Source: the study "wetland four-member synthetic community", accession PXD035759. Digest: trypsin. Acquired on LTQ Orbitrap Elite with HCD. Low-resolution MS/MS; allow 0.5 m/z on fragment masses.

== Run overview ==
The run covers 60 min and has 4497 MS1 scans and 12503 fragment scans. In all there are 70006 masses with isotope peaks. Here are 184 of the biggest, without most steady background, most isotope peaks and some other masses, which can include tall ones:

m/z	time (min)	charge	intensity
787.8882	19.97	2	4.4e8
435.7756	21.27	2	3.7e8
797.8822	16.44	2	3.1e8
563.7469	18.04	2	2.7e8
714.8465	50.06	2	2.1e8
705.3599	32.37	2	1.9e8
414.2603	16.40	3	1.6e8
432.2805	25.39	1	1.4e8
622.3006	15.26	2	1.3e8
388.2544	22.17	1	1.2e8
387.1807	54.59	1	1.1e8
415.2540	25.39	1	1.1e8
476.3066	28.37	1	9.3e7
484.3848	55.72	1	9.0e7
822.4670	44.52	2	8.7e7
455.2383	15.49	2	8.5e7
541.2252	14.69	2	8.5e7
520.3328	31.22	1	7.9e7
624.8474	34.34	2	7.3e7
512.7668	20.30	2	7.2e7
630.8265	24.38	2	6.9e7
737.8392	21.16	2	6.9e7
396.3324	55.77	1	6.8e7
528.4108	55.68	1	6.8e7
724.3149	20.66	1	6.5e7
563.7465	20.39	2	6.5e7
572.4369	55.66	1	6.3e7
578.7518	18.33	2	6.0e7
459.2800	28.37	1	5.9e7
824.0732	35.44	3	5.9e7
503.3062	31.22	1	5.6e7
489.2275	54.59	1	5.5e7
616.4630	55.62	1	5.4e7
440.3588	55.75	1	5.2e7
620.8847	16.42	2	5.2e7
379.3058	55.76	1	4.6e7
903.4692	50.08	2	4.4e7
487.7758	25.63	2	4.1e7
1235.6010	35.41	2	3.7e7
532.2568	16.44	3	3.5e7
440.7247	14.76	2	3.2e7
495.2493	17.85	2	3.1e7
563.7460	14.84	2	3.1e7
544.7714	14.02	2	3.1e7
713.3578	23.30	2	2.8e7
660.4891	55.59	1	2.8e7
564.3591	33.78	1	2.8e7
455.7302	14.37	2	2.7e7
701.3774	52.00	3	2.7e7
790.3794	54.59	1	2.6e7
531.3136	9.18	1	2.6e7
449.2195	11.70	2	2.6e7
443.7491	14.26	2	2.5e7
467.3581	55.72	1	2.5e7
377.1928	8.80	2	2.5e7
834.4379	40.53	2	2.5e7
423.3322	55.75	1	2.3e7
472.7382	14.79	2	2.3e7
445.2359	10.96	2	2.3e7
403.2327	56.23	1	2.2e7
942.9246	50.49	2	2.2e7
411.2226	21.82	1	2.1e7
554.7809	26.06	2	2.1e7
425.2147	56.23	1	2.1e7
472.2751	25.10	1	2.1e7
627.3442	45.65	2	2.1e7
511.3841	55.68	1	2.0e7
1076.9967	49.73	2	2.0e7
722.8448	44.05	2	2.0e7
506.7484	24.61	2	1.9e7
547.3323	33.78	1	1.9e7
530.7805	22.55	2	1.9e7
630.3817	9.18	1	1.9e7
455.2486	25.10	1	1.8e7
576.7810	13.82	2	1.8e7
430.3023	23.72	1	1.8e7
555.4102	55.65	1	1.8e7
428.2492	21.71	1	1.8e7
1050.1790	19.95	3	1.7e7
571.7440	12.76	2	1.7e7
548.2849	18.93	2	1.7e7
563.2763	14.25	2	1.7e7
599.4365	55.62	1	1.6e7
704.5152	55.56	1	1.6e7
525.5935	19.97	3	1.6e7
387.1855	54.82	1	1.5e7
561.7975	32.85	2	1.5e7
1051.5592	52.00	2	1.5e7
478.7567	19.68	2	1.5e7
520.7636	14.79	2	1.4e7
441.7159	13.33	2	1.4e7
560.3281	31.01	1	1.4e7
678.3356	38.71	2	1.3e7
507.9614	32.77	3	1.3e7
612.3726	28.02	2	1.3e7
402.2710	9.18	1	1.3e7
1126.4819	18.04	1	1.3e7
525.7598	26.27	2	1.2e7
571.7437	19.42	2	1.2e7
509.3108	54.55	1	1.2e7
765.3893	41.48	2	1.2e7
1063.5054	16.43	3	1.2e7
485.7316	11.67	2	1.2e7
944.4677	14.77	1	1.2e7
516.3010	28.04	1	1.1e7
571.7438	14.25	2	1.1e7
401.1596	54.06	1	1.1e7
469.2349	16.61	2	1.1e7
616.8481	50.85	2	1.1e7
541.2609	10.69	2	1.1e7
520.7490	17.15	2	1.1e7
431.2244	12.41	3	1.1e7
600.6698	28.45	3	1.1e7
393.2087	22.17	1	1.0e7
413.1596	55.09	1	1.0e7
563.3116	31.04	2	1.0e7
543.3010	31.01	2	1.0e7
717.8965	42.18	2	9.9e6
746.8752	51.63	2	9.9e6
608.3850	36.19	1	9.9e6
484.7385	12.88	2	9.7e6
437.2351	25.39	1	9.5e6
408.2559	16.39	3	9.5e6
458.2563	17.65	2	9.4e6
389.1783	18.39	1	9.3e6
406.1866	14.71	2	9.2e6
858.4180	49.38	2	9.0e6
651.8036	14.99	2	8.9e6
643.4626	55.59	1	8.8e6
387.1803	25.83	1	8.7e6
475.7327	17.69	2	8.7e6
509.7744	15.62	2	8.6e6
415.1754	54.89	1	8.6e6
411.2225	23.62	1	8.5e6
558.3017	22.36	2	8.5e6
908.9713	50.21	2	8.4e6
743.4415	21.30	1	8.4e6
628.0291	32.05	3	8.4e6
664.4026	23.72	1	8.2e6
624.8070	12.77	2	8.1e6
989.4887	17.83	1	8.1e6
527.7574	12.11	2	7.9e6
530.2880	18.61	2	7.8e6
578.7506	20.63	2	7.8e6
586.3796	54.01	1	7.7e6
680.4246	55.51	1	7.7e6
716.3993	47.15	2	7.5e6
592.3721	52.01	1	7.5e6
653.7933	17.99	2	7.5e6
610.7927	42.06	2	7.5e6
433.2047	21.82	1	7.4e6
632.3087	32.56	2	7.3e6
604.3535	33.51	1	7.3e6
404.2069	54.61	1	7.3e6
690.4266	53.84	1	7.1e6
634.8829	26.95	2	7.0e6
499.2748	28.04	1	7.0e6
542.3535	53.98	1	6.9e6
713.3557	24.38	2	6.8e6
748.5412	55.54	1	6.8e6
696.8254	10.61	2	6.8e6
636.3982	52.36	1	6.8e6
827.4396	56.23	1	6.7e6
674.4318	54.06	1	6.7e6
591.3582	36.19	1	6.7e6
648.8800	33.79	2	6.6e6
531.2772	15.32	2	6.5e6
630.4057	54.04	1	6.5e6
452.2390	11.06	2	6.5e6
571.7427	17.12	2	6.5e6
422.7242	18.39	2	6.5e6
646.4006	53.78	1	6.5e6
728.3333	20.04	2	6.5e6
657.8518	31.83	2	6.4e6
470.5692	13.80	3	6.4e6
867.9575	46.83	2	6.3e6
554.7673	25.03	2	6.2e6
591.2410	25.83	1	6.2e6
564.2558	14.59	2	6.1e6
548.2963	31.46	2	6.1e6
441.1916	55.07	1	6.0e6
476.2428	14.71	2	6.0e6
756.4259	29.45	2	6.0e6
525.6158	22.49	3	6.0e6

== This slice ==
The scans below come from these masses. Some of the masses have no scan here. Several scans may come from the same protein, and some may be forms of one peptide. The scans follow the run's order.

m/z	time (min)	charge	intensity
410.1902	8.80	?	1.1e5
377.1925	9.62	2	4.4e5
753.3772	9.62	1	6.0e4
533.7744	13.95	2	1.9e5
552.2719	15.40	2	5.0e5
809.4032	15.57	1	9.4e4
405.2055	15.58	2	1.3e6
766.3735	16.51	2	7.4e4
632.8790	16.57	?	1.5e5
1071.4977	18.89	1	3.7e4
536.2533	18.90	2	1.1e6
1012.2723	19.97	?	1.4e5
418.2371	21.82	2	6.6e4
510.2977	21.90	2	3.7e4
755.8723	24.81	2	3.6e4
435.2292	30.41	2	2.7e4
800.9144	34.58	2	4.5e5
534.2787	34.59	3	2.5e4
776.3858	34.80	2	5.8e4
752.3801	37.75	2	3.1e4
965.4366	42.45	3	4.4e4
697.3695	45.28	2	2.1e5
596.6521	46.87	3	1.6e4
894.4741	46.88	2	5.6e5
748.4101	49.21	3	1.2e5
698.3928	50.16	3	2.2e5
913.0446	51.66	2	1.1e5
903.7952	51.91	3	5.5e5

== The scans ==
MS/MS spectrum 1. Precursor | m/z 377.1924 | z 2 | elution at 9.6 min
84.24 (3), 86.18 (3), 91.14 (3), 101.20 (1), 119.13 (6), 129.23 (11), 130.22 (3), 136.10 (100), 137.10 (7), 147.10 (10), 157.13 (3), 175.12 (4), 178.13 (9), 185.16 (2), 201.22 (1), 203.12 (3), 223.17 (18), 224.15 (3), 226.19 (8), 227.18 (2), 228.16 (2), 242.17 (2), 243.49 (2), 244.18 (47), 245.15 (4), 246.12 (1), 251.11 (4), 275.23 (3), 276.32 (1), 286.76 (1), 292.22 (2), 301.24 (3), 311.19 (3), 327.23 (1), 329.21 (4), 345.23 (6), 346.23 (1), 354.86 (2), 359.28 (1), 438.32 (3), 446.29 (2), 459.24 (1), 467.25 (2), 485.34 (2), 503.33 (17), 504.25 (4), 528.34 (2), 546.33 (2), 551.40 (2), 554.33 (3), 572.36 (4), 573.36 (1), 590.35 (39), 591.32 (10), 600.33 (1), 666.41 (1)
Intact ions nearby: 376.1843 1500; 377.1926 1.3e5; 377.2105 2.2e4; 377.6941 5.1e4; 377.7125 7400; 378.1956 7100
Potential peptides:
  YSGTTPK [99%]
From: cellulase (Ccel_0286, B8I593)
Fragment matches: y2 (244.18) | y6 (590.35) | a2 (223.17) | y5 (503.33) | y1-H2O (129.23) | y1 (147.10) | y6 isotope (591.32) | y2-H2O (226.19) | y3 (345.23) | b2 (251.11) | y6-H2O (572.36) | y5 isotope (504.25) | y5-H2O (485.34)

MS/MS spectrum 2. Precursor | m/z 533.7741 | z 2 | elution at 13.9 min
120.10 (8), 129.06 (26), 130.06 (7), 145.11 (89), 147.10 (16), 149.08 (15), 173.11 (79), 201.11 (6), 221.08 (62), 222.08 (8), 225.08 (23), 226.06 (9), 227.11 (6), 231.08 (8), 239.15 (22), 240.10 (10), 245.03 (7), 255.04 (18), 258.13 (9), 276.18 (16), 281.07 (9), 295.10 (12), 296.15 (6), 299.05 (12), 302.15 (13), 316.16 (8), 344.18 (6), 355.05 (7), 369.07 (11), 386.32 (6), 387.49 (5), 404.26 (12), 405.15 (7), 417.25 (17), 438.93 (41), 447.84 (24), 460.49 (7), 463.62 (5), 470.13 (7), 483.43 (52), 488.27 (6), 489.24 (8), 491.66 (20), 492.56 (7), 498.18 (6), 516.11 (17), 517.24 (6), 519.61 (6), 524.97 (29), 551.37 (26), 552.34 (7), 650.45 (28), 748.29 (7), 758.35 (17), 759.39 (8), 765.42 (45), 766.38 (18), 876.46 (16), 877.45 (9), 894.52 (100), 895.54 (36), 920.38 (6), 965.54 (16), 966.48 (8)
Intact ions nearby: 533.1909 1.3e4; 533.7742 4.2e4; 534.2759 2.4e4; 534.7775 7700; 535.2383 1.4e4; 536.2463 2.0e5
Potential peptides:
  TAEDVFKEK [99%]
From: Uncharacterized protein (Ccel_2274, B8I4V7)
Fragment matches: y7 (894.52) | a2 (145.11) | b2 (173.11) | y8²⁺ (483.43) | y6 (765.42) | y7-H2O²⁺ (438.93) | y7 isotope (895.54) | precursor-H2O²⁺ (524.97) | y5 (650.45) | y4 (551.37) | y1-H2O (129.06) | y7²⁺ (447.84) | y6 isotope (766.38) | b4 (417.25) | y7-H2O (876.46) | y8 (965.54) | y1 (147.10) | y2 (276.18) | b3 (302.15) | y3 (404.26) | y2-H2O (258.13) | immonium F (120.10) | y8 isotope (966.48) | y4 isotope (552.34) | b5-H2O (498.18) | a5 (488.27) | b8 (920.38) | y3-H2O (386.32)

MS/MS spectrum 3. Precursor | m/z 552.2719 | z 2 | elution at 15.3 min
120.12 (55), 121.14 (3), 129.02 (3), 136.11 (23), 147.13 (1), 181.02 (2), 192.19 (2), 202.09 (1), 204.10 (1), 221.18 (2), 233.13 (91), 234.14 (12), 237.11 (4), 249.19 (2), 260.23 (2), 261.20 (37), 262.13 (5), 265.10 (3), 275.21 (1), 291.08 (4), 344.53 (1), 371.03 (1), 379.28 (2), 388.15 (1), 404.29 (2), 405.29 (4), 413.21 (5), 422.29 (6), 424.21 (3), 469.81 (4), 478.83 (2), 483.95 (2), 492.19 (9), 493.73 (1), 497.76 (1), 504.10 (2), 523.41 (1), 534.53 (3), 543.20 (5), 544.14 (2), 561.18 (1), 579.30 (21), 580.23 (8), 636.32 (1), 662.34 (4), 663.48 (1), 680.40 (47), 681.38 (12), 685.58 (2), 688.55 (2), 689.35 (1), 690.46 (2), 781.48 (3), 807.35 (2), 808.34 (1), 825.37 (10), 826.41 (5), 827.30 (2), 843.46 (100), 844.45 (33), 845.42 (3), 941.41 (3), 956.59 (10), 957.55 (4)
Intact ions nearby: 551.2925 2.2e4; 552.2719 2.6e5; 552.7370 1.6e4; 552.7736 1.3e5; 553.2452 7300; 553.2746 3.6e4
Potential peptides:
  FLYTSSNSGK [99%]
From: Cellulosome anchoring protein cohesin region (Ccel_0733, B8I7V5)
Fragment matches: y8 (843.46) | a2 (233.13) | y7 (680.40) | b2 (261.20) | y8 isotope (844.45) | immonium Y (136.11) | y6 (579.30) | y8-H2O (825.37) | y9 (956.59) | y5 (492.19) | y6 isotope (580.23) | y8²⁺ (422.29) | y9-H2O²⁺ (469.81) | y4 (405.29) | y7-H2O (662.34) | b3 (424.21) | y7-H2O isotope (663.48)

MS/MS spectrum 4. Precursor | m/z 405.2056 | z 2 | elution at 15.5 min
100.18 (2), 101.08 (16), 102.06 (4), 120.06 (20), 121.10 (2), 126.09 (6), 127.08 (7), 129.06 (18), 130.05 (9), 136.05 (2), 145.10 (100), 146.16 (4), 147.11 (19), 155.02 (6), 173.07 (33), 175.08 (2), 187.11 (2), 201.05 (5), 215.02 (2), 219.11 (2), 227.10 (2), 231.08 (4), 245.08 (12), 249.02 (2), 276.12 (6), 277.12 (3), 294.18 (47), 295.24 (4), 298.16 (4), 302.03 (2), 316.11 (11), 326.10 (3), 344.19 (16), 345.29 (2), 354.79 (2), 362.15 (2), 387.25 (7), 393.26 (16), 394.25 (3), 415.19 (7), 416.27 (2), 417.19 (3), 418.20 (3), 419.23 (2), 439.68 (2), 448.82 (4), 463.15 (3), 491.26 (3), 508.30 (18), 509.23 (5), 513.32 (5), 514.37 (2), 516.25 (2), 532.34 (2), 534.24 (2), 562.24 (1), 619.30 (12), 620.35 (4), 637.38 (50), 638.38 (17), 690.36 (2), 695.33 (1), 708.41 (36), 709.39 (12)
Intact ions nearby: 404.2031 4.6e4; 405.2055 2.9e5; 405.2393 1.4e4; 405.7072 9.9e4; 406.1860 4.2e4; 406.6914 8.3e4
Compared with scan 2, the neutral mass is about 257.14 Da lighter. Shared peaks include that scan's b2, b4 and y1. Moved by the same mass: scan 2's y4 to 294.18 (y2 here), y5 to 393.26 (y3 here), y6 to 508.30 (y4 here), y7 to 637.38 (y5 here), y8 to 708.41 (y6 here).
Potential peptides:
  TAEDVFK [99%]
From: Uncharacterized protein (Ccel_2274, B8I4V7)
Fragment matches: a2 (145.10) | y5 (637.38) | y2 (294.18) | y6 (708.41) | b2 (173.07) | immonium F (120.06) | y1 (147.11) | y1-H2O (129.06) | y4 (508.30) | y5 isotope (638.38) | y3 (393.26) | y6 isotope (709.39) | y5-H2O (619.30) | b2-H2O (155.02) | y2-H2O (276.12) | y4 isotope (509.23) | b4 (417.19) | y4-NH3 (491.26) | y3 isotope (394.25) | y6-H2O (690.36) | b5 (516.25)

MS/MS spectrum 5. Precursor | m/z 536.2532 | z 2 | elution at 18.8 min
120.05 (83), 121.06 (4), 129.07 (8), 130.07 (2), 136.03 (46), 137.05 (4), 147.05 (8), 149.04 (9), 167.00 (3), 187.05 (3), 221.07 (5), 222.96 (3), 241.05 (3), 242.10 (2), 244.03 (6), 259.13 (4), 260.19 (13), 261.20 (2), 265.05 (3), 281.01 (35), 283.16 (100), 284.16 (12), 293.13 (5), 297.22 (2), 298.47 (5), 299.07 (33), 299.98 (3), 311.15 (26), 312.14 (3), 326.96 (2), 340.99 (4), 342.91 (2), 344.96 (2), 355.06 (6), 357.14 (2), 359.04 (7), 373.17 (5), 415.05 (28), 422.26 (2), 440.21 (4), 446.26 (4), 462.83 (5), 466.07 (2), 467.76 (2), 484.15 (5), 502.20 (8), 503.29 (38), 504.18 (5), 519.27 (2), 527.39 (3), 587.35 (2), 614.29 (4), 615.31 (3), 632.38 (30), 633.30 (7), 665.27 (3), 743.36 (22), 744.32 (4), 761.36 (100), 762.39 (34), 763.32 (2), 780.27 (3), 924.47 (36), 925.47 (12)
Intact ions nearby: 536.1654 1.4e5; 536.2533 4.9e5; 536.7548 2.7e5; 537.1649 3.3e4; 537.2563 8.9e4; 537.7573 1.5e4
Potential peptides:
  FYEEGGEIK [99%]
From: Iron-containing alcohol dehydrogenase (Ccel_3337, B8I1J1)
Fragment matches: a2 (283.16) | y7 (761.36) | immonium Y (136.03) | y5 (503.29) | y8 (924.47) | y7 isotope (762.39) | y6 (632.38) | b2 (311.15) | y7-H2O (743.36) | y2 (260.19) | y1 (147.05) | y1-H2O (129.07) | y6 isotope (633.30) | y5 isotope (504.18) | y8²⁺ (462.83) | b2-H2O (293.13) | y6-H2O (614.29) | y4 (446.26) | b3 (440.21) | precursor-H2O²⁺ (527.39) | b6-H2O (665.27) | b3-H2O (422.26)

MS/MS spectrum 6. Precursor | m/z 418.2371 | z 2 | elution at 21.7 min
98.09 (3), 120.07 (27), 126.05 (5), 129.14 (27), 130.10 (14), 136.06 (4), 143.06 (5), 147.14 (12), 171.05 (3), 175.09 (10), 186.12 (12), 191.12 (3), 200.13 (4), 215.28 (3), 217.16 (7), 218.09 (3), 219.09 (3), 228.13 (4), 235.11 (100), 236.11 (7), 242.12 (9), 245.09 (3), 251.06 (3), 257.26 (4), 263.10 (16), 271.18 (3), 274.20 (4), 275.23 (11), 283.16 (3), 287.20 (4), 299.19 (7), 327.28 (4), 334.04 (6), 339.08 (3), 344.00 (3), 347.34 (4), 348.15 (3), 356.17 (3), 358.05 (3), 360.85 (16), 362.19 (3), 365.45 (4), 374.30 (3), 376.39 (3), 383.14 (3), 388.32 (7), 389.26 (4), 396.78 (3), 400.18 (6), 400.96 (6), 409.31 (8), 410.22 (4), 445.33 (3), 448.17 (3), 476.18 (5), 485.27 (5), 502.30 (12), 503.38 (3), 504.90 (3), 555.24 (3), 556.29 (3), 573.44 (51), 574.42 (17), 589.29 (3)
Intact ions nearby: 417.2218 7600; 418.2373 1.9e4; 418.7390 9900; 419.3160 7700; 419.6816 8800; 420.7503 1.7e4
Potential peptides:
  DFANLKK [99%]
From: cellulase (Ccel_0286, B8I593)
Fragment matches: a2 (235.11) | y5 (573.44) | y1-H2O (129.14) | immonium F (120.07) | y5 isotope (574.42) | b2 (263.10) | y6²⁺ (360.85) | y4 (502.30) | y1 (147.14) | y2 (275.23) | y3 (388.32) | y2-H2O (257.26) | b2-H2O (245.09) | y4 isotope (503.38) | b4 (448.17)

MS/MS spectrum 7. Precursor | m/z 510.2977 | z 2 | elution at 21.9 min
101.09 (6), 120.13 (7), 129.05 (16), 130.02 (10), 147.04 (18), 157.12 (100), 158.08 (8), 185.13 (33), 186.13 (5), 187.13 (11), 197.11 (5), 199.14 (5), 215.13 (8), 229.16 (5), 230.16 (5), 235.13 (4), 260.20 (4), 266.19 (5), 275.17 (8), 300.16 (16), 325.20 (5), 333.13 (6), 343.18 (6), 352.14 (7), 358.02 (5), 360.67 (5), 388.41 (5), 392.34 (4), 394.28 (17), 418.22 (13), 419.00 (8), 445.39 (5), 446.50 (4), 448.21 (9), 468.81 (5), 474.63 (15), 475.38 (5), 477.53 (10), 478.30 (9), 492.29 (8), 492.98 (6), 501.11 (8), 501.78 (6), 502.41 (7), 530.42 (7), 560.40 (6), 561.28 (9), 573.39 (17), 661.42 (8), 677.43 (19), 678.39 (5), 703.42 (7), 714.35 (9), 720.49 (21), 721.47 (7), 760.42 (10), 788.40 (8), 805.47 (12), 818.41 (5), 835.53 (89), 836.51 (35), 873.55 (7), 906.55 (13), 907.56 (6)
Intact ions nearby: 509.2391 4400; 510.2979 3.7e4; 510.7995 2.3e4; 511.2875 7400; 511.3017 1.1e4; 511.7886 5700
Compared with scan 6, this peptide measures about 184.12 Da heavier. The peaks in common include scan 6's y1, y2, y3, y4 and y5.
Potential peptides:
  AIDFANLKK [99%]
From: cellulase (Ccel_0286, B8I593)
Fragment matches: a2 (157.12) | y7 (835.53) | y7 isotope (836.51) | b2 (185.13) | y6 (720.49) | y1 (147.04) | y5 (573.39) | y1-H2O (129.05) | b3 (300.16) | y7²⁺ (418.22) | y2 (275.17) | y6-NH3 (703.42) | y6 isotope (721.47) | immonium F (120.13) | b8 (873.55) | y4 (502.41) | y3 (388.41) | y7-NH3 (818.41)

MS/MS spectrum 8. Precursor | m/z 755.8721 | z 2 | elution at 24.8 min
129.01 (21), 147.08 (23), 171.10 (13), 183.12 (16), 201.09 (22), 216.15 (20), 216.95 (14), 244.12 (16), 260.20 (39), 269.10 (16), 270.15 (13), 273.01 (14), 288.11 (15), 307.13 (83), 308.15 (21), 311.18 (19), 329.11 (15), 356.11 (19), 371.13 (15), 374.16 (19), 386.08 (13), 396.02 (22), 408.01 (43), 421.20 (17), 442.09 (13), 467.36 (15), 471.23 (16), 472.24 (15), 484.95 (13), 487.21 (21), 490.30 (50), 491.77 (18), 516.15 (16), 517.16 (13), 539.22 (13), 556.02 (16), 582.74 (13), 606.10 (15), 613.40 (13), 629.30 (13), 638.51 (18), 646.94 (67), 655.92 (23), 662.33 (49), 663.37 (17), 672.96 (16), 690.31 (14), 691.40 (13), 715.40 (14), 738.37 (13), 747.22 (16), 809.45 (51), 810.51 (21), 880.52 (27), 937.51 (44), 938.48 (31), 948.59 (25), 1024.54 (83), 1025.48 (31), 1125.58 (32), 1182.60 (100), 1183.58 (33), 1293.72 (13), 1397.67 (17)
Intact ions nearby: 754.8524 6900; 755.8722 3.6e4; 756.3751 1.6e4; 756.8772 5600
Potential peptides:
  ISQGTSGAFGDTELK [99%]
From: Cellulosome anchoring protein cohesin region (Ccel_0733, B8I7V5)
Fragment matches: y12 (1182.60) | y10 (1024.54) | y13-H2O²⁺ (646.94) | y7 (809.45) | y4 (490.30) | y6 (662.33) | y9 (937.51) | y2 (260.20) | y12 isotope (1183.58) | y11 (1125.58) | y9 isotope (938.48) | y10 isotope (1025.48) | y8 (880.52) | y13²⁺ (655.92) | y1 (147.08) | b2 (201.09) | y7 isotope (810.51) | b5 (487.21) | b3-H2O (311.18) | y6 isotope (663.37) | y14 (1397.67) | b2-H2O (183.12) | b3 (329.11) | b7-H2O (613.40) | b4 (386.08)

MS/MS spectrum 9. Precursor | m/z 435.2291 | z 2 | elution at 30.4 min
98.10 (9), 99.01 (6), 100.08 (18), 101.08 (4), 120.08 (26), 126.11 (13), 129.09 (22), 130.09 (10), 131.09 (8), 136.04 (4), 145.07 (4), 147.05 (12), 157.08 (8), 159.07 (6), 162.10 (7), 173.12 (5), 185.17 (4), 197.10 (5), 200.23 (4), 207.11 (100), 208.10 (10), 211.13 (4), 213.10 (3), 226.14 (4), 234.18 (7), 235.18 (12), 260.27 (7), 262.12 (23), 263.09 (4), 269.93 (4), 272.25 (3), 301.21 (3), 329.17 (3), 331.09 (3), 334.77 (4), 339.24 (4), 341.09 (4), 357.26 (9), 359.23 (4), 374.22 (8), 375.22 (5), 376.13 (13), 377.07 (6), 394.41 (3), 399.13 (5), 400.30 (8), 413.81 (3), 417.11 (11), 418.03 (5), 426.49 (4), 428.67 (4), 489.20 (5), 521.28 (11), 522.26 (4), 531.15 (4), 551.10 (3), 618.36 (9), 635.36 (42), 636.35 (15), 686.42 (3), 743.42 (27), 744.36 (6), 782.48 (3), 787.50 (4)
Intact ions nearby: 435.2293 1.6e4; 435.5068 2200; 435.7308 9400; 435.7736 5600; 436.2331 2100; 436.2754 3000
Potential peptides:
  SFNFNIK [99%]
From: Cellulosome anchoring protein cohesin region (Ccel_0733, B8I7V5)
Fragment matches: a2 (207.11) | y5 (635.36) | immonium F (120.08) | y1-H2O (129.09) | y5 isotope (636.35) | y1 (147.05) | b2 (235.18) | y4 (521.28) | y5-NH3 (618.36) | y3-NH3 (357.26) | y3 (374.22) | y2 (260.27) | y4 isotope (522.26) | y6 (782.48) | b3-H2O (331.09)

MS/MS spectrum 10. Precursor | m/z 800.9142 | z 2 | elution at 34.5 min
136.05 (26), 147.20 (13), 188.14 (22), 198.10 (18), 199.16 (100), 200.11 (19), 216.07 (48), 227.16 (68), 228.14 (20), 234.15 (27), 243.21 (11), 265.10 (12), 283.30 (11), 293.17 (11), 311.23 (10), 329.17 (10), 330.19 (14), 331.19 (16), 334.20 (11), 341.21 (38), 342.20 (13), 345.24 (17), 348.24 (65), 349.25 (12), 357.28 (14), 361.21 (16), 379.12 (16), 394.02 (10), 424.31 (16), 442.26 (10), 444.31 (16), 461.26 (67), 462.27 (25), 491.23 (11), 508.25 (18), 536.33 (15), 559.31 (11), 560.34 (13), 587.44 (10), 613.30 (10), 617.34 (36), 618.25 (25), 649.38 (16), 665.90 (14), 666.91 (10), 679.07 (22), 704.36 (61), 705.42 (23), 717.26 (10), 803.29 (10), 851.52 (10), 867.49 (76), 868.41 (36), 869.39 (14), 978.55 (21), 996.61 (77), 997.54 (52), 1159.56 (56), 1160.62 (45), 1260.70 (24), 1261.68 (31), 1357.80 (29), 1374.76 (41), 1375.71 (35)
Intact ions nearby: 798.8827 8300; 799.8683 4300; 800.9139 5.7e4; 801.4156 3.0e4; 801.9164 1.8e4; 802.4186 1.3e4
Potential peptides:
  LLNTYEYSGVINSK [99%]
From: Uncharacterized protein (Ccel_2274, B8I4V7)
Fragment matches: a2 (199.16) | y9 (996.61) | y8 (867.49) | b2 (227.16) | y4 (461.26) | y3 (348.24) | y7 (704.36) | y10 (1159.56) | y9 isotope (997.54) | y10 isotope (1160.62) | y12 (1374.76) | b3 (341.21) | y6 (617.34) | y8 isotope (868.41) | y12 isotope (1375.71) | y2 (234.15) | immonium Y (136.05) | y4 isotope (462.27) | y11 (1260.70) | y7 isotope (705.42) | b4-H2O (424.31) | y3-NH3 (331.19) | y4-NH3 (444.31) | y3-H2O (330.19) | y5 (560.34) | y1 (147.20) | b4 (442.26) | b5-H2O (587.44) | b6-NH3 (717.26)

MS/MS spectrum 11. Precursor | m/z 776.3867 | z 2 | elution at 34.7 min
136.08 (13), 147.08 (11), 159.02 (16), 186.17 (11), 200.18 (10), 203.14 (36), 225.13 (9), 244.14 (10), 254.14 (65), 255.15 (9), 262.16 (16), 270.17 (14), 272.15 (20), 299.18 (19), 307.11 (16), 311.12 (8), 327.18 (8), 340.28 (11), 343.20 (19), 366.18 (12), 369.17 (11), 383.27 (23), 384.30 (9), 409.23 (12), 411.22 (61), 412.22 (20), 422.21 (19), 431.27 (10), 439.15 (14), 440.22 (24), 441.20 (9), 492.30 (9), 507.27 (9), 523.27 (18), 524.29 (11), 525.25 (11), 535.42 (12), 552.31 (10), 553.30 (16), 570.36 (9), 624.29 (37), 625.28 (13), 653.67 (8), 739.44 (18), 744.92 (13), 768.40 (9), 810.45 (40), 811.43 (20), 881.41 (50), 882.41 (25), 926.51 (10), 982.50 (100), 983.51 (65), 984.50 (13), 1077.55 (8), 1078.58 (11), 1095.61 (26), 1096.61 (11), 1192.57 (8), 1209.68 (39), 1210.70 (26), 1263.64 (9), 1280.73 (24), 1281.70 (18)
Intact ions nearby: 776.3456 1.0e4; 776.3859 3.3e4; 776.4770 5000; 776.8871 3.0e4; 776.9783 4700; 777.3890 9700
Potential peptides:
  GTIANLTAADTNFDK [99%]
From: cellulase (Ccel_0286, B8I593)
Fragment matches: y9 (982.50) | y9 isotope (983.51) | b3-H2O (254.14) | y8 (881.41) | y7 (810.45) | y11 (1209.68) | y5 (624.29) | y11 isotope (1210.70) | y10 (1095.61) | y8 isotope (882.41) | b5-NH3 (440.22) | y12 (1280.73) | y7 isotope (811.43) | b3 (272.15) | b4 (343.20) | y12 isotope (1281.70) | y4 (523.27) | y6 (739.44) | b2 (159.02) | b6-NH3 (553.30) | y2 (262.16) | y5 isotope (625.28) | y3 (409.23) | y10 isotope (1096.61) | y1 (147.08) | y10-NH3 (1078.58) | a3 or y2-H2O (244.14) | b6-H2O (552.31) | y12-NH3 (1263.64) | b6 (570.36) | b5-NH3 isotope (441.20) | y10-H2O (1077.55) | y11-NH3 (1192.57)

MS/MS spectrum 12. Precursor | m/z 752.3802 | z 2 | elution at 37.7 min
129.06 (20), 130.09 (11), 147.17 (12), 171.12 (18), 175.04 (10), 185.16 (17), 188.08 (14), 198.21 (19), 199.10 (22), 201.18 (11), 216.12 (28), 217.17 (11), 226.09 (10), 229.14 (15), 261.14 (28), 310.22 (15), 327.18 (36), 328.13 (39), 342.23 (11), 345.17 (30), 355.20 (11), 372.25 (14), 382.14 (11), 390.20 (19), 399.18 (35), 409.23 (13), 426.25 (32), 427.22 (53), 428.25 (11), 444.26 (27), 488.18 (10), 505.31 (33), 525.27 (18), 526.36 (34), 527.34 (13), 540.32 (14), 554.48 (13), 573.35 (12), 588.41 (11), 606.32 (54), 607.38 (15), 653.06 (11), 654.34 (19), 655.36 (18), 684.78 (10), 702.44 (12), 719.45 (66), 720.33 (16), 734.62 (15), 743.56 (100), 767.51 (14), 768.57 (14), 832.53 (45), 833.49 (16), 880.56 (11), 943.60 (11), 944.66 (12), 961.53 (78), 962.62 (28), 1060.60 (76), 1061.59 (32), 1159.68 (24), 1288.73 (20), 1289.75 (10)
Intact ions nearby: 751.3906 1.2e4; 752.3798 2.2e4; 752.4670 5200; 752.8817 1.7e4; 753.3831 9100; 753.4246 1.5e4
Potential peptides:
  QSEVVEILTDENK [99%]
From: tRNA uridine 5-carboxymethylaminomethyl modification enzyme MnmG (mnmG, B8I2A9)
Fragment matches: precursor-H2O²⁺ (743.56) | y8 (961.53) | y9 (1060.60) | y6 (719.45) | y5 (606.32) | b4-NH3 (427.22) | y7 (832.53) | b3-NH3 (328.13) | b3-H2O (327.18) | b5-NH3 (526.36) | y4 (505.31) | b4-H2O (426.25) | y9 isotope (1061.59) | b3 (345.17) | y2 (261.14) | y8 isotope (962.62) | b2 (216.12) | b4 (444.26) | y10 (1159.68) | b2-NH3 (199.10) | y1-H2O (129.06) | y11 (1288.73) | y3 (390.20) | b2-H2O (198.21) | b6-H2O (654.34) | b5-H2O (525.27) | y6 isotope (720.33) | y7 isotope (833.49) | y5 isotope (607.38) | a2 (188.08) | y3-H2O (372.25) | b7-H2O (767.51) | b5-NH3 isotope (527.34) | y1 (147.17) | b4-NH3 isotope (428.25) | y5-H2O (588.41) | b8-H2O (880.56) | y11 isotope (1289.75)

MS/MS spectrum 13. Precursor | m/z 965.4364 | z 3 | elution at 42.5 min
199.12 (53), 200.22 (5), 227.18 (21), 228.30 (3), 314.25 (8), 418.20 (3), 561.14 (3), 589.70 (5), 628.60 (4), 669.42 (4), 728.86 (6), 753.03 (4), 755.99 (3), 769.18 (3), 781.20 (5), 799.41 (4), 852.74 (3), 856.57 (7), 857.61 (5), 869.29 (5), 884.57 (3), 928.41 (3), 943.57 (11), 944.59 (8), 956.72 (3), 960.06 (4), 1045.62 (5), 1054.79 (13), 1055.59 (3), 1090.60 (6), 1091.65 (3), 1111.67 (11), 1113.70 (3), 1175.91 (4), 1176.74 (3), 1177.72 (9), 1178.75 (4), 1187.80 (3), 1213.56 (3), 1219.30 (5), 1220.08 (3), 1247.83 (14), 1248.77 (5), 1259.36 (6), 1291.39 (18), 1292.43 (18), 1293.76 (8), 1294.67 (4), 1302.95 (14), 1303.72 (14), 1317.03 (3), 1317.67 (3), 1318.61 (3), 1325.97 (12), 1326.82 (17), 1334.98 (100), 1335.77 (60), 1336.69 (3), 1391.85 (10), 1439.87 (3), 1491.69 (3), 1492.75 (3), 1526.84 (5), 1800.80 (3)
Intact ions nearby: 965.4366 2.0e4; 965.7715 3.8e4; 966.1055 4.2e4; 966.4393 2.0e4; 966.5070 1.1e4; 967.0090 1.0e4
Potential peptides:
  IISSGSEIGNHSWAYDSM(ox)SGMSYSAIK [98%]
From: cellulase (Ccel_0286, B8I593)
Fragment matches: y25²⁺ (1334.98) | a2 (199.12) | b2 (227.18) | y12 (1292.43) | y24²⁺ (1291.39) | y23²⁺ (1247.83) | y19²⁺ (1054.79) | y25-H2O²⁺ or y25-NH3²⁺ (1325.97) | y9 (943.57) | y11 (1177.72) | y9 isotope (944.59) | y8 (856.57) | y10 (1090.60) | y14 (1526.84) | y8 isotope (857.61) | y22²⁺ (1219.30) | y19-H2O²⁺ (1045.62) | y11 isotope (1178.75) | y21²⁺ (1175.91) | y7 (799.41) | b14 (1439.87) | y10 isotope (1091.65) | y4 (418.20)

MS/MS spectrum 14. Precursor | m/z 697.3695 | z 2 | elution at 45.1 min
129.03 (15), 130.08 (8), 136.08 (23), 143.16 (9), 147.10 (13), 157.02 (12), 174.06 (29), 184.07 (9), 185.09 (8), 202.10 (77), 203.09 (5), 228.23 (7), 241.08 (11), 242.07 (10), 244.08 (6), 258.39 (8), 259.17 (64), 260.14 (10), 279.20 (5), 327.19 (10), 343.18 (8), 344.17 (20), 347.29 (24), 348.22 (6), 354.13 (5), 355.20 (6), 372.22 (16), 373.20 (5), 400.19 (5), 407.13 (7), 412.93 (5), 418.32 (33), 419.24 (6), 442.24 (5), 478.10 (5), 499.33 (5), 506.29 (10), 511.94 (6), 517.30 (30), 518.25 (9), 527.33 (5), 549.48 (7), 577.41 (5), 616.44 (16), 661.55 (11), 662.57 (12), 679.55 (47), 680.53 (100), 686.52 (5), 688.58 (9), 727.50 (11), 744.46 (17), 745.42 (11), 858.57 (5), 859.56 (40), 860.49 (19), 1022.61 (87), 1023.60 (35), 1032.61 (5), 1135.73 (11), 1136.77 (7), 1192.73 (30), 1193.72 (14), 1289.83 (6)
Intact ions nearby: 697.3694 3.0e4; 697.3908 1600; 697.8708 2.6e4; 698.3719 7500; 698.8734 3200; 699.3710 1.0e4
Potential peptides:
  NSGLYDQVVASLK [99%]
From: Iron-containing alcohol dehydrogenase (Ccel_3337, B8I1J1)
Fragment matches: y9 (1022.61) | b2 (202.10) | b3 (259.17) | y8 (859.56) | y9 isotope (1023.60) | y4 (418.32) | b5-H2O or y5 (517.30) | y11 (1192.73) | a2 (174.06) | y3 (347.29) | immonium Y (136.08) | a4 (344.17) | y8 isotope (860.49) | y7 (744.46) | b4 (372.22) | y6 (616.44) | y11 isotope (1193.72) | y1 (147.10) | y7-NH3 (727.50) | y10 (1135.73) | b3-H2O (241.08) | precursor-H2O²⁺ (688.58) | b2-H2O (184.07) | y10 isotope (1136.77) | b4-NH3 (355.20) | y9²⁺ (511.94) | y4 isotope (419.24) | b4 isotope (373.20) | b4-H2O (354.13) | y5-H2O (499.33)

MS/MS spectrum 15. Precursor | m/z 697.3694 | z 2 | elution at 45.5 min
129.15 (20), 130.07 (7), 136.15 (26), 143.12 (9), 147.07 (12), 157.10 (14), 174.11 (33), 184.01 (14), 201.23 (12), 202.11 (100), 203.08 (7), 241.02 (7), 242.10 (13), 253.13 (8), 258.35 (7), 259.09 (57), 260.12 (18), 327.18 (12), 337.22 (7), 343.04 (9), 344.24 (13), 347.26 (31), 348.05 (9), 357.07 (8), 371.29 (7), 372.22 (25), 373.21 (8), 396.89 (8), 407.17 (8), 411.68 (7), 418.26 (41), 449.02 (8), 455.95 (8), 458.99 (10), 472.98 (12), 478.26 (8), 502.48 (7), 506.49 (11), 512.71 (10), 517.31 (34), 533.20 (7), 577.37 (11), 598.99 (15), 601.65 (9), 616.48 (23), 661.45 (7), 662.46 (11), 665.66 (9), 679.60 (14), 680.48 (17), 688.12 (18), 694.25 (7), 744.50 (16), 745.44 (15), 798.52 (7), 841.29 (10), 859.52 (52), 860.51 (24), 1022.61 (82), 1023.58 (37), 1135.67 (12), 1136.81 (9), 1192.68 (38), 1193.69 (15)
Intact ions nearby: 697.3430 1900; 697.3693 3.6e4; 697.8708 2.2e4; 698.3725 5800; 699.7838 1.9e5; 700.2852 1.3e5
Same precursor as scan 14 and at about the same time. The peaks in common include that scan's y3, y4, y6, y7, y8, y9, y10 and y11.
Potential peptides:
  NSGLYDQVVASLK [99%]
From: Iron-containing alcohol dehydrogenase (Ccel_3337, B8I1J1)
Fragment matches: b2 (202.11) | y9 (1022.61) | b3 (259.09) | y8 (859.52) | y4 (418.26) | y11 (1192.68) | y9 isotope (1023.58) | y5 (517.31) | a2 (174.11) | y3 (347.26) | immonium Y (136.15) | b4 (372.22) | y8 isotope (860.51) | y6 (616.48) | y1-H2O (129.15) | y7 (744.50) | y11 isotope (1193.69) | b2-H2O (184.01) | a4 (344.24) | b3-NH3 (242.10) | y1 (147.07) | y10 (1135.67) | y10 isotope (1136.81) | b4 isotope (373.21) | b3-H2O (241.02)

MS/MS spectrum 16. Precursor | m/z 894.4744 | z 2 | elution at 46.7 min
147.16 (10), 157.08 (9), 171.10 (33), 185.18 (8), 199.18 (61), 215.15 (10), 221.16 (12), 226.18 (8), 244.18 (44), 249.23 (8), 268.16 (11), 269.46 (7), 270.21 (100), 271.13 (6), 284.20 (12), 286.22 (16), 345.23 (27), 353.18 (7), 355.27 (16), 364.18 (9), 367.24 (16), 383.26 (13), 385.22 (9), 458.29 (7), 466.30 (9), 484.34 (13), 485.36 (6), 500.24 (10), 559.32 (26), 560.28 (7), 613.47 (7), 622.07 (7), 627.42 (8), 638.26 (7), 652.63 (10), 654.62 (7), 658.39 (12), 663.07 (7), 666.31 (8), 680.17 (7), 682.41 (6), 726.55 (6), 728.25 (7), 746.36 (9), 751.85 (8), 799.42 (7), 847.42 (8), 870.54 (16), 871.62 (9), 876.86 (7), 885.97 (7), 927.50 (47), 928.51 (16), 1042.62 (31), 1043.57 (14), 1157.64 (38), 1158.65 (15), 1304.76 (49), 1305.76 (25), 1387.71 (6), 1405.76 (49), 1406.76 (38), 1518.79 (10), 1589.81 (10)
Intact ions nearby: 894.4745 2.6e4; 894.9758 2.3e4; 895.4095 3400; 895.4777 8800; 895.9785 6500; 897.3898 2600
Potential peptides:
  VVALTFDDGPDVTLTPK [99%]
From: cellulase (Ccel_0286, B8I593)
Fragment matches: b3 (270.21) | b2 (199.18) | y13 (1405.76) | y12 (1304.76) | y9 (927.50) | y2 (244.18) | y11 (1157.64) | y13 isotope (1406.76) | a2 (171.10) | y10 (1042.62) | y3 (345.23) | y5 (559.32) | y12 isotope (1305.76) | y9 isotope (928.51) | y8 (870.54) | a4 (355.27) | y11 isotope (1158.65) | y10 isotope (1043.57) | b5 (484.34) | b4 (383.26) | y6 (658.39) | y14 (1518.79) | y1 (147.16) | y15 (1589.81) | b7 (746.36) | b5-H2O (466.30) | y8 isotope (871.62) | y2-H2O (226.18) | y4 (458.29) | b6-H2O (613.47) | y5 isotope (560.28) | y13-H2O (1387.71)

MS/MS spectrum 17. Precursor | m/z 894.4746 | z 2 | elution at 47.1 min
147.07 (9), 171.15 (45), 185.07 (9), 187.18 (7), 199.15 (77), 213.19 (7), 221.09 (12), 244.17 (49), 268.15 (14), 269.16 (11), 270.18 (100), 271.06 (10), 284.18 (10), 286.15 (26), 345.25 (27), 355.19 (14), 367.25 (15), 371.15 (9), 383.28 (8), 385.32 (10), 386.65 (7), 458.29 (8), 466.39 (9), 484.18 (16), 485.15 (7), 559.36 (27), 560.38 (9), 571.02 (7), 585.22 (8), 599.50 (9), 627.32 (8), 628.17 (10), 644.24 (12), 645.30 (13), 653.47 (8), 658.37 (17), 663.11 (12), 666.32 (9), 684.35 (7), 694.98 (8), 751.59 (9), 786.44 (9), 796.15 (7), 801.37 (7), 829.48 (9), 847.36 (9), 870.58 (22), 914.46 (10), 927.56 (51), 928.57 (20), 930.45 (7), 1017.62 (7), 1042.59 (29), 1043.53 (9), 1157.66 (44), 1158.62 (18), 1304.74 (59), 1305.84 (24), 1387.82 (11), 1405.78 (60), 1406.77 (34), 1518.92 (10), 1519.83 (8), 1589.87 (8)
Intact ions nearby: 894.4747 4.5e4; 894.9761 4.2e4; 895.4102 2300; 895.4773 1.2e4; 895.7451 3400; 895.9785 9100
Same precursor as scan 16 and at about the same time. Recurring here: scan 16's y8, y9, y10, y11, y12, y13, y14 and y15.
Potential peptides:
  VVALTFDDGPDVTLTPK [99%]
From: cellulase (Ccel_0286, B8I593)
Fragment matches: b3 (270.18) | b2 (199.15) | y13 (1405.78) | y12 (1304.74) | y9 (927.56) | y2 (244.17) | a2 (171.15) | y11 (1157.66) | y13 isotope (1406.77) | y10 (1042.59) | y3 (345.25) | y5 (559.36) | y12 isotope (1305.84) | y8 (870.58) | y9 isotope (928.57) | y11 isotope (1158.62) | y6 (658.37) | y14 (1518.92) | b5-H2O (466.39) | y5 isotope (560.38) | y1 (147.07) | y10 isotope (1043.53) | y15-H2O²⁺ (786.44) | b4 (383.28) | y15 (1589.87) | y14 isotope (1519.83) | y4 (458.29)

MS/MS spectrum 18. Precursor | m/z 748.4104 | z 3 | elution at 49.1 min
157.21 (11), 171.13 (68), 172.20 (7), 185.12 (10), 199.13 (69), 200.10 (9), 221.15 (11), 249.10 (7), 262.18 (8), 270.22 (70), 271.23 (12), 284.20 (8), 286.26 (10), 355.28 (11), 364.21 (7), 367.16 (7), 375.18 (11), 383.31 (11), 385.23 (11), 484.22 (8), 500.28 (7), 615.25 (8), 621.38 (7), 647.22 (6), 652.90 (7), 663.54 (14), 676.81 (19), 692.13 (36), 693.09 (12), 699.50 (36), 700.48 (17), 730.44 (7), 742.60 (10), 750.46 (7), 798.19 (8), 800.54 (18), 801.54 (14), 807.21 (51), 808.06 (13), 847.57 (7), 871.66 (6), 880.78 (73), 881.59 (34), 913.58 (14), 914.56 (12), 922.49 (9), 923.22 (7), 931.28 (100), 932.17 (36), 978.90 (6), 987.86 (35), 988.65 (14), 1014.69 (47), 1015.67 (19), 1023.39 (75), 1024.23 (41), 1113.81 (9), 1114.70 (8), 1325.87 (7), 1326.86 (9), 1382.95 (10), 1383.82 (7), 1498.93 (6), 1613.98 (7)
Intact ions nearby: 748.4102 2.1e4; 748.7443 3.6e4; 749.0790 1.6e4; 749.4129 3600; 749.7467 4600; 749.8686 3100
Relative to scan 17, this peptide measures about 455.27 Da heavier. Shared peaks include that scan's b2, b3 and b4. Shifted by that mass: that scan's y2 to 699.50 (y6 here), y3 to 800.54 (y7 here), y4 to 913.58 (y8 here), y5 to 1014.69 (y9 here), y6 to 1113.81 (y10 here).
Potential peptides:
  VVALTFDDGPDVTLTPKVLDK [99%]
From: cellulase (Ccel_0286, B8I593)
Fragment matches: y17²⁺ (931.28) | y19²⁺ (1023.39) | y16²⁺ (880.78) | b3 (270.22) | b2 (199.13) | a2 (171.13) | y15²⁺ (807.21) | y9 (1014.69) | y13²⁺ (692.13) | y6 (699.50) | y18²⁺ (987.86) | y9 isotope (1015.67) | y7 (800.54) | y6 isotope (700.48) | y8 (913.58) | y12²⁺ (663.54) | b4 (383.31) | a4 (355.28) | y3 (375.18) | precursor-H2O³⁺ (742.60) | y13 (1382.95) | y10 (1113.81) | b12²⁺ or y11²⁺ (615.25) | y2 (262.18) | y10 isotope (1114.70) | y15-H2O²⁺ (798.19) | b5 (484.22) | y17³⁺ (621.38) | y13 isotope (1383.82) | y12 (1325.87) | y16-H2O²⁺ (871.66)

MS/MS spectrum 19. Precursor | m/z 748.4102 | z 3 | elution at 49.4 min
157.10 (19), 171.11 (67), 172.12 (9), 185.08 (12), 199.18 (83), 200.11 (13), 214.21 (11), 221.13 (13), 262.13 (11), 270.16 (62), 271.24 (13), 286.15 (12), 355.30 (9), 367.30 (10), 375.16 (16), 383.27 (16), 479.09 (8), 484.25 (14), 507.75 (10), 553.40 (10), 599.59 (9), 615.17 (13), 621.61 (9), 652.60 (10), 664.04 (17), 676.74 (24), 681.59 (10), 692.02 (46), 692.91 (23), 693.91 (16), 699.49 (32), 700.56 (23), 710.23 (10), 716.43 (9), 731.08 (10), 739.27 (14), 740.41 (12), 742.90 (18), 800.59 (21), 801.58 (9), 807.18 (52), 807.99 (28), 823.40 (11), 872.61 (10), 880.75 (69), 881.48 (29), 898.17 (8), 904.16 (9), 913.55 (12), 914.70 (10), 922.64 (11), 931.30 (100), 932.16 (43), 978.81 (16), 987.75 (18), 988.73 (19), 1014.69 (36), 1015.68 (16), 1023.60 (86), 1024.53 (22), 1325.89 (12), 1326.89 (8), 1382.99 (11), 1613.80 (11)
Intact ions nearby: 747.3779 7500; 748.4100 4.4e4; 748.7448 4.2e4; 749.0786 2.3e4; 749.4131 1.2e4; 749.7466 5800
The same precursor as scan 18 and at about the same time. The peaks in common include scan 18's y8, y9, y12, y13²⁺, y15²⁺, y16²⁺, y17²⁺ and y18²⁺.
Potential peptides:
  VVALTFDDGPDVTLTPKVLDK [99%]
From: cellulase (Ccel_0286, B8I593)
Fragment matches: y17²⁺ (931.30) | b2 (199.18) | y16²⁺ (880.75) | a2 (171.11) | b3 (270.16) | y15²⁺ (807.18) | y13²⁺ (692.02) | y9 (1014.69) | y6 (699.49) | y7 (800.59) | y18²⁺ (987.75) | y3 (375.16) | b4 (383.27) | y9 isotope (1015.68) | b5 (484.25) | y8 (913.55) | y12 (1325.89) | y2 (262.13) | a4 (355.30) | y7 isotope (801.58) | y12 isotope (1326.89)

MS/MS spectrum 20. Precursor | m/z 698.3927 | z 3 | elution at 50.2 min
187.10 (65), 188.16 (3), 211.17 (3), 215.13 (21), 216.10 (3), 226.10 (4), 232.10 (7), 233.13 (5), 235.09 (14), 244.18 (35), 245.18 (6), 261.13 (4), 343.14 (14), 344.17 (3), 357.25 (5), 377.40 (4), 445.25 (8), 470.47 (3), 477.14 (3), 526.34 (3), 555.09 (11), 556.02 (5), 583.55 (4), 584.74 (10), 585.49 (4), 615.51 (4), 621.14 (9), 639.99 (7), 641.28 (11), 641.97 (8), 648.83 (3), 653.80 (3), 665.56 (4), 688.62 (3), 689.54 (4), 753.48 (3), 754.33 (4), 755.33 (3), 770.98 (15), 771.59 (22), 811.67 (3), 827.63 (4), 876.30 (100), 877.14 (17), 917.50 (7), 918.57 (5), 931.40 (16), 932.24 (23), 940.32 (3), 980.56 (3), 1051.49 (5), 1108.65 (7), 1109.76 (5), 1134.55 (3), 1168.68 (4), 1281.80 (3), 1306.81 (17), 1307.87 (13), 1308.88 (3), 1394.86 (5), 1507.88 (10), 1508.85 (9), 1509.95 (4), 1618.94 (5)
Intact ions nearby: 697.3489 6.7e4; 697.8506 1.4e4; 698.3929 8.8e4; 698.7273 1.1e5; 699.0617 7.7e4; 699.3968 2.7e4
Potential peptides:
  DVQPLPHPTPEALDIIIPK [99%]
From: cellulase (Ccel_0286, B8I593)
Fragment matches: y16²⁺ (876.30) | a2 (187.10) | y2 (244.18) | b2 (215.13) | y12 (1306.81) | y17-H2O²⁺ or y17-NH3²⁺ (931.40) | y14²⁺ (770.98) | b3 (343.14) | y12 isotope (1307.87) | y10²⁺ (555.09) | y16³⁺ (584.74) | y17-H2O³⁺ (621.14) | b12²⁺ (641.97) | y10 (1108.65) | y3 (357.25) | y10 isotope (1109.76) | y2-H2O (226.10) | y5 (583.55) | y15²⁺ (827.63) | b13-H2O²⁺ (689.54) | y4 (470.47) | y12²⁺ (653.80) | y7 (811.67) | y17²⁺ (940.32) | y18-H2O²⁺ (980.56)

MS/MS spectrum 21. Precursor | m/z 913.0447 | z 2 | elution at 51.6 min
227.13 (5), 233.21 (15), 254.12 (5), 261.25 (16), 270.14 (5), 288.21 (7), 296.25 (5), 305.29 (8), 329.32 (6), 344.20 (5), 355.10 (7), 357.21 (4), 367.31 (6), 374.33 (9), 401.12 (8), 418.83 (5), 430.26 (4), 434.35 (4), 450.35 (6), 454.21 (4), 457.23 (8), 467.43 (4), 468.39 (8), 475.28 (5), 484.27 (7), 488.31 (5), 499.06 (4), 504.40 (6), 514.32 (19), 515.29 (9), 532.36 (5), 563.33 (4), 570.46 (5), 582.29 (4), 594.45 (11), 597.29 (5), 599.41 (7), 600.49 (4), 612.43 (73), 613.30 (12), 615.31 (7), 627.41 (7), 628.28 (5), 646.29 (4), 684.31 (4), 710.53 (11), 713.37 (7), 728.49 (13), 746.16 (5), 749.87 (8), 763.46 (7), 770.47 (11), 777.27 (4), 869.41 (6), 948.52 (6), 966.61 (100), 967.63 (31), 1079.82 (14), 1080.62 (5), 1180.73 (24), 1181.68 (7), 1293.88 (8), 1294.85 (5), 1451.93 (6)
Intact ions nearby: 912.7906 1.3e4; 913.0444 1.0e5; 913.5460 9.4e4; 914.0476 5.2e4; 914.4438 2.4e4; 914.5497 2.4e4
Potential peptides:
  FLLGTITLPVGTPPITGK [99%]
From: cellulase (Ccel_0286, B8I593)
Fragment matches: y10 (966.61) | y6 (612.43) | y10 isotope (967.63) | y12 (1180.73) | b5-H2O (514.32) | b2 (261.25) | a2 (233.21) | y11 (1079.82) | b7-H2O (728.49) | y6 isotope (613.30) | y8 (770.47) | y6-H2O (594.45) | b3 (374.33) | y3 (305.29) | y13 (1293.88) | y3-NH3 (288.21) | b6-H2O (627.41) | y12 isotope (1181.68) | y7 (713.37) | y10-H2O (948.52) | y15 (1451.93) | a5 (504.40) | b5 (532.36) | y11 isotope (1080.62) | y13 isotope (1294.85)

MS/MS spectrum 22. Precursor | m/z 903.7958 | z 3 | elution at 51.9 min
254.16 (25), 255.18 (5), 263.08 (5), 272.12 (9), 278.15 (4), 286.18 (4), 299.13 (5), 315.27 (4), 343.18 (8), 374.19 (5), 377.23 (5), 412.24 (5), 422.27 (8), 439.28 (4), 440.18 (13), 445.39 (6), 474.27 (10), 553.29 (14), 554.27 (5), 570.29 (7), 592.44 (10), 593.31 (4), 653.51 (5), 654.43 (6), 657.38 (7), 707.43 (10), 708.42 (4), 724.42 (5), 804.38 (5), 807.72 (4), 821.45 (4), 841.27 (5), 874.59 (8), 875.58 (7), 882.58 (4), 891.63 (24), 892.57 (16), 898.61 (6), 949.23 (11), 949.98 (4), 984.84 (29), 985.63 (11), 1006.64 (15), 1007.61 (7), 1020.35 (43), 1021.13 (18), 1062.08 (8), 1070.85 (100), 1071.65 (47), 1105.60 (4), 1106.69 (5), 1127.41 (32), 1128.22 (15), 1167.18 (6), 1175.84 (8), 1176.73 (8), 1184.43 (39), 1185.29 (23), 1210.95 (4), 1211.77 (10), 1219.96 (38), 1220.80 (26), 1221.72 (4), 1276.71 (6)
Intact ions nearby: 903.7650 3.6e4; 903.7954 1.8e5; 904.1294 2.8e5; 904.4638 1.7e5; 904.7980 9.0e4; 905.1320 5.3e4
Compared with scan 11, this peptide measures about 1157.61 Da heavier. The peaks in common include scan 11's b3, b4 and b6.
Potential peptides:
  GTIANLTAADTNFDKAVDAIDFANLK [99%]
From: cellulase (Ccel_0286, B8I593)
Fragment matches: y20²⁺ (1070.85) | y19²⁺ (1020.35) | y22²⁺ (1184.43) | y23²⁺ (1219.96) | y21²⁺ (1127.41) | y18²⁺ (984.84) | b3-H2O (254.16) | y8 or y16²⁺ (891.63) | y9 (1006.64) | b6-NH3 or y10²⁺ (553.29) | y17²⁺ (949.23) | y6 (707.43) | y5 (592.44) | y13³⁺ (474.27) | b3 (272.12) | y8-NH3 (874.59) | b4 (343.18) | b6 (570.29) | y9 isotope (1007.61) | y4 (445.39) | b7-NH3 (654.43) | y3 (374.19) | b8-H2O (724.42) | y5 isotope (593.31) | y10 (1105.60) | b5-H2O (439.28) | a4 (315.27) | y16-H2O²⁺ (882.58) | y6 isotope (708.42)

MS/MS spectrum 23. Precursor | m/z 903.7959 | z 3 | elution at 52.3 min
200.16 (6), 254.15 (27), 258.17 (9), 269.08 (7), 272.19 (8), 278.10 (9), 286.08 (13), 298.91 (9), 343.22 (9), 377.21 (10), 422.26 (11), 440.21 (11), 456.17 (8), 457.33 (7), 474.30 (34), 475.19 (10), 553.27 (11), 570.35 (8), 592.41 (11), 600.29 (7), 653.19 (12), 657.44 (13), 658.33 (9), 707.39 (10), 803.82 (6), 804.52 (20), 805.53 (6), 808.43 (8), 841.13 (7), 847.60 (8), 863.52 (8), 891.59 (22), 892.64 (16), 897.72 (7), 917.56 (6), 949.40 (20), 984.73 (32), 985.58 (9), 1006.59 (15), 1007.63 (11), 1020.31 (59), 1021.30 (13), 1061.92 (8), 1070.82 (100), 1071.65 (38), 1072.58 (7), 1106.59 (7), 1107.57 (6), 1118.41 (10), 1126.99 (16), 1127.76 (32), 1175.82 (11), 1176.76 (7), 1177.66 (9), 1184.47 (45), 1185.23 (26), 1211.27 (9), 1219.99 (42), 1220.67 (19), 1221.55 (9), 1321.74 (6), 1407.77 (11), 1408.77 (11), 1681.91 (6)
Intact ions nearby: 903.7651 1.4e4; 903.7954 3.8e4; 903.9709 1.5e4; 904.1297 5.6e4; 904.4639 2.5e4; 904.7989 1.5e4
The same precursor as scan 22 and at about the same time. Recurring here: that scan's y13³⁺, y17²⁺, y18²⁺, y19²⁺, y20²⁺, y21²⁺, y22²⁺ and y23²⁺.
Potential peptides:
  GTIANLTAADTNFDKAVDAIDFANLK [99%]
From: cellulase (Ccel_0286, B8I593)
Fragment matches: y20²⁺ (1070.82) | y19²⁺ (1020.31) | y22²⁺ (1184.47) | y23²⁺ (1219.99) | y13³⁺ (474.30) | y18²⁺ (984.73) | b3-H2O (254.15) | y8 (891.59) | y17²⁺ (949.40) | y21²⁺ (1126.99) | y8 isotope (892.64) | y9 (1006.59) | y12²⁺ (653.19) | b6-NH3 or y10²⁺ (553.27) | y5 (592.41) | b5-NH3 (440.21) | y9 isotope (1007.63) | y21-H2O²⁺ (1118.41) | y6 (707.39) | b4 (343.22) | b3 (272.19) | b6 (570.35) | y15²⁺ (841.13)

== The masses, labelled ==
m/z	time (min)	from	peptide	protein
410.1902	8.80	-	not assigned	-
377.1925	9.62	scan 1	YSGTTPK	cellulase (B8I593)
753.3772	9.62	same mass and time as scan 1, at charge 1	YSGTTPK	cellulase (B8I593)
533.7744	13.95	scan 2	TAEDVFKEK	Uncharacterized protein (B8I4V7)
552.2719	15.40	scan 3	FLYTSSNSGK	Cellulosome anchoring protein cohesin region (B8I7V5)
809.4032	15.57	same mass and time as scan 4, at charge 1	TAEDVFK	Uncharacterized protein (B8I4V7)
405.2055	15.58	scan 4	TAEDVFK	Uncharacterized protein (B8I4V7)
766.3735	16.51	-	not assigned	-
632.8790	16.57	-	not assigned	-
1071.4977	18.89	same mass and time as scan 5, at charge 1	FYEEGGEIK	Iron-containing alcohol dehydrogenase (B8I1J1)
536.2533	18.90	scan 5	FYEEGGEIK	Iron-containing alcohol dehydrogenase (B8I1J1)
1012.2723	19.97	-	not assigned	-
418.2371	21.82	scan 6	DFANLKK	cellulase (B8I593)
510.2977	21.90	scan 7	AIDFANLKK	cellulase (B8I593)
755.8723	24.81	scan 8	ISQGTSGAFGDTELK	Cellulosome anchoring protein cohesin region (B8I7V5)
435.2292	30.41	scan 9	SFNFNIK	Cellulosome anchoring protein cohesin region (B8I7V5)
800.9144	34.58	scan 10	LLNTYEYSGVINSK	Uncharacterized protein (B8I4V7)
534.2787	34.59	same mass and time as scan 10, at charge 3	LLNTYEYSGVINSK	Uncharacterized protein (B8I4V7)
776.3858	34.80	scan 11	GTIANLTAADTNFDK	cellulase (B8I593)
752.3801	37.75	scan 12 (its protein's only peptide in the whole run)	QSEVVEILTDENK	mnmG (rests on one peptide)
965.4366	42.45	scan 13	IISSGSEIGNHSWAYDSM(ox)SGMSYSAIK	cellulase (B8I593)
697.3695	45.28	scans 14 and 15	NSGLYDQVVASLK	Iron-containing alcohol dehydrogenase (B8I1J1)
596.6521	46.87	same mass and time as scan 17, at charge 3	VVALTFDDGPDVTLTPK	cellulase (B8I593)
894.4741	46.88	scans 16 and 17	VVALTFDDGPDVTLTPK	cellulase (B8I593)
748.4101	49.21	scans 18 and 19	VVALTFDDGPDVTLTPKVLDK	cellulase (B8I593)
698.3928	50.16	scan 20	DVQPLPHPTPEALDIIIPK	cellulase (B8I593)
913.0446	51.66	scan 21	FLLGTITLPVGTPPITGK	cellulase (B8I593)
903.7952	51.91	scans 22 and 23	GTIANLTAADTNFDKAVDAIDFANLK	cellulase (B8I593)

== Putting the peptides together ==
- Scans 1, 6, 7, 11, 13, 16, 17, 18, 19, 20, 21, 22 and 23: 10 peptides of cellulase (Ccel_0286, B8I593). These scans cover residues 61-126, 154-180, 193-199 and 256-274 of its 308 residues.
- Scans 2, 4 and 10: 3 peptides of Uncharacterized protein (Ccel_2274, B8I4V7). These scans cover residues 189-197 and 236-249 of its 341 residues.
- Scans 3, 8 and 9: 3 peptides of Cellulosome anchoring protein cohesin region (Ccel_0733, B8I7V5). These scans cover residues 123-129, 166-175 and 202-216 of its 230 residues.
- Scans 5, 14 and 15: 2 peptides of Iron-containing alcohol dehydrogenase (Ccel_3337, B8I1J1). These scans cover residues 44-56 and 119-127 of its 391 residues.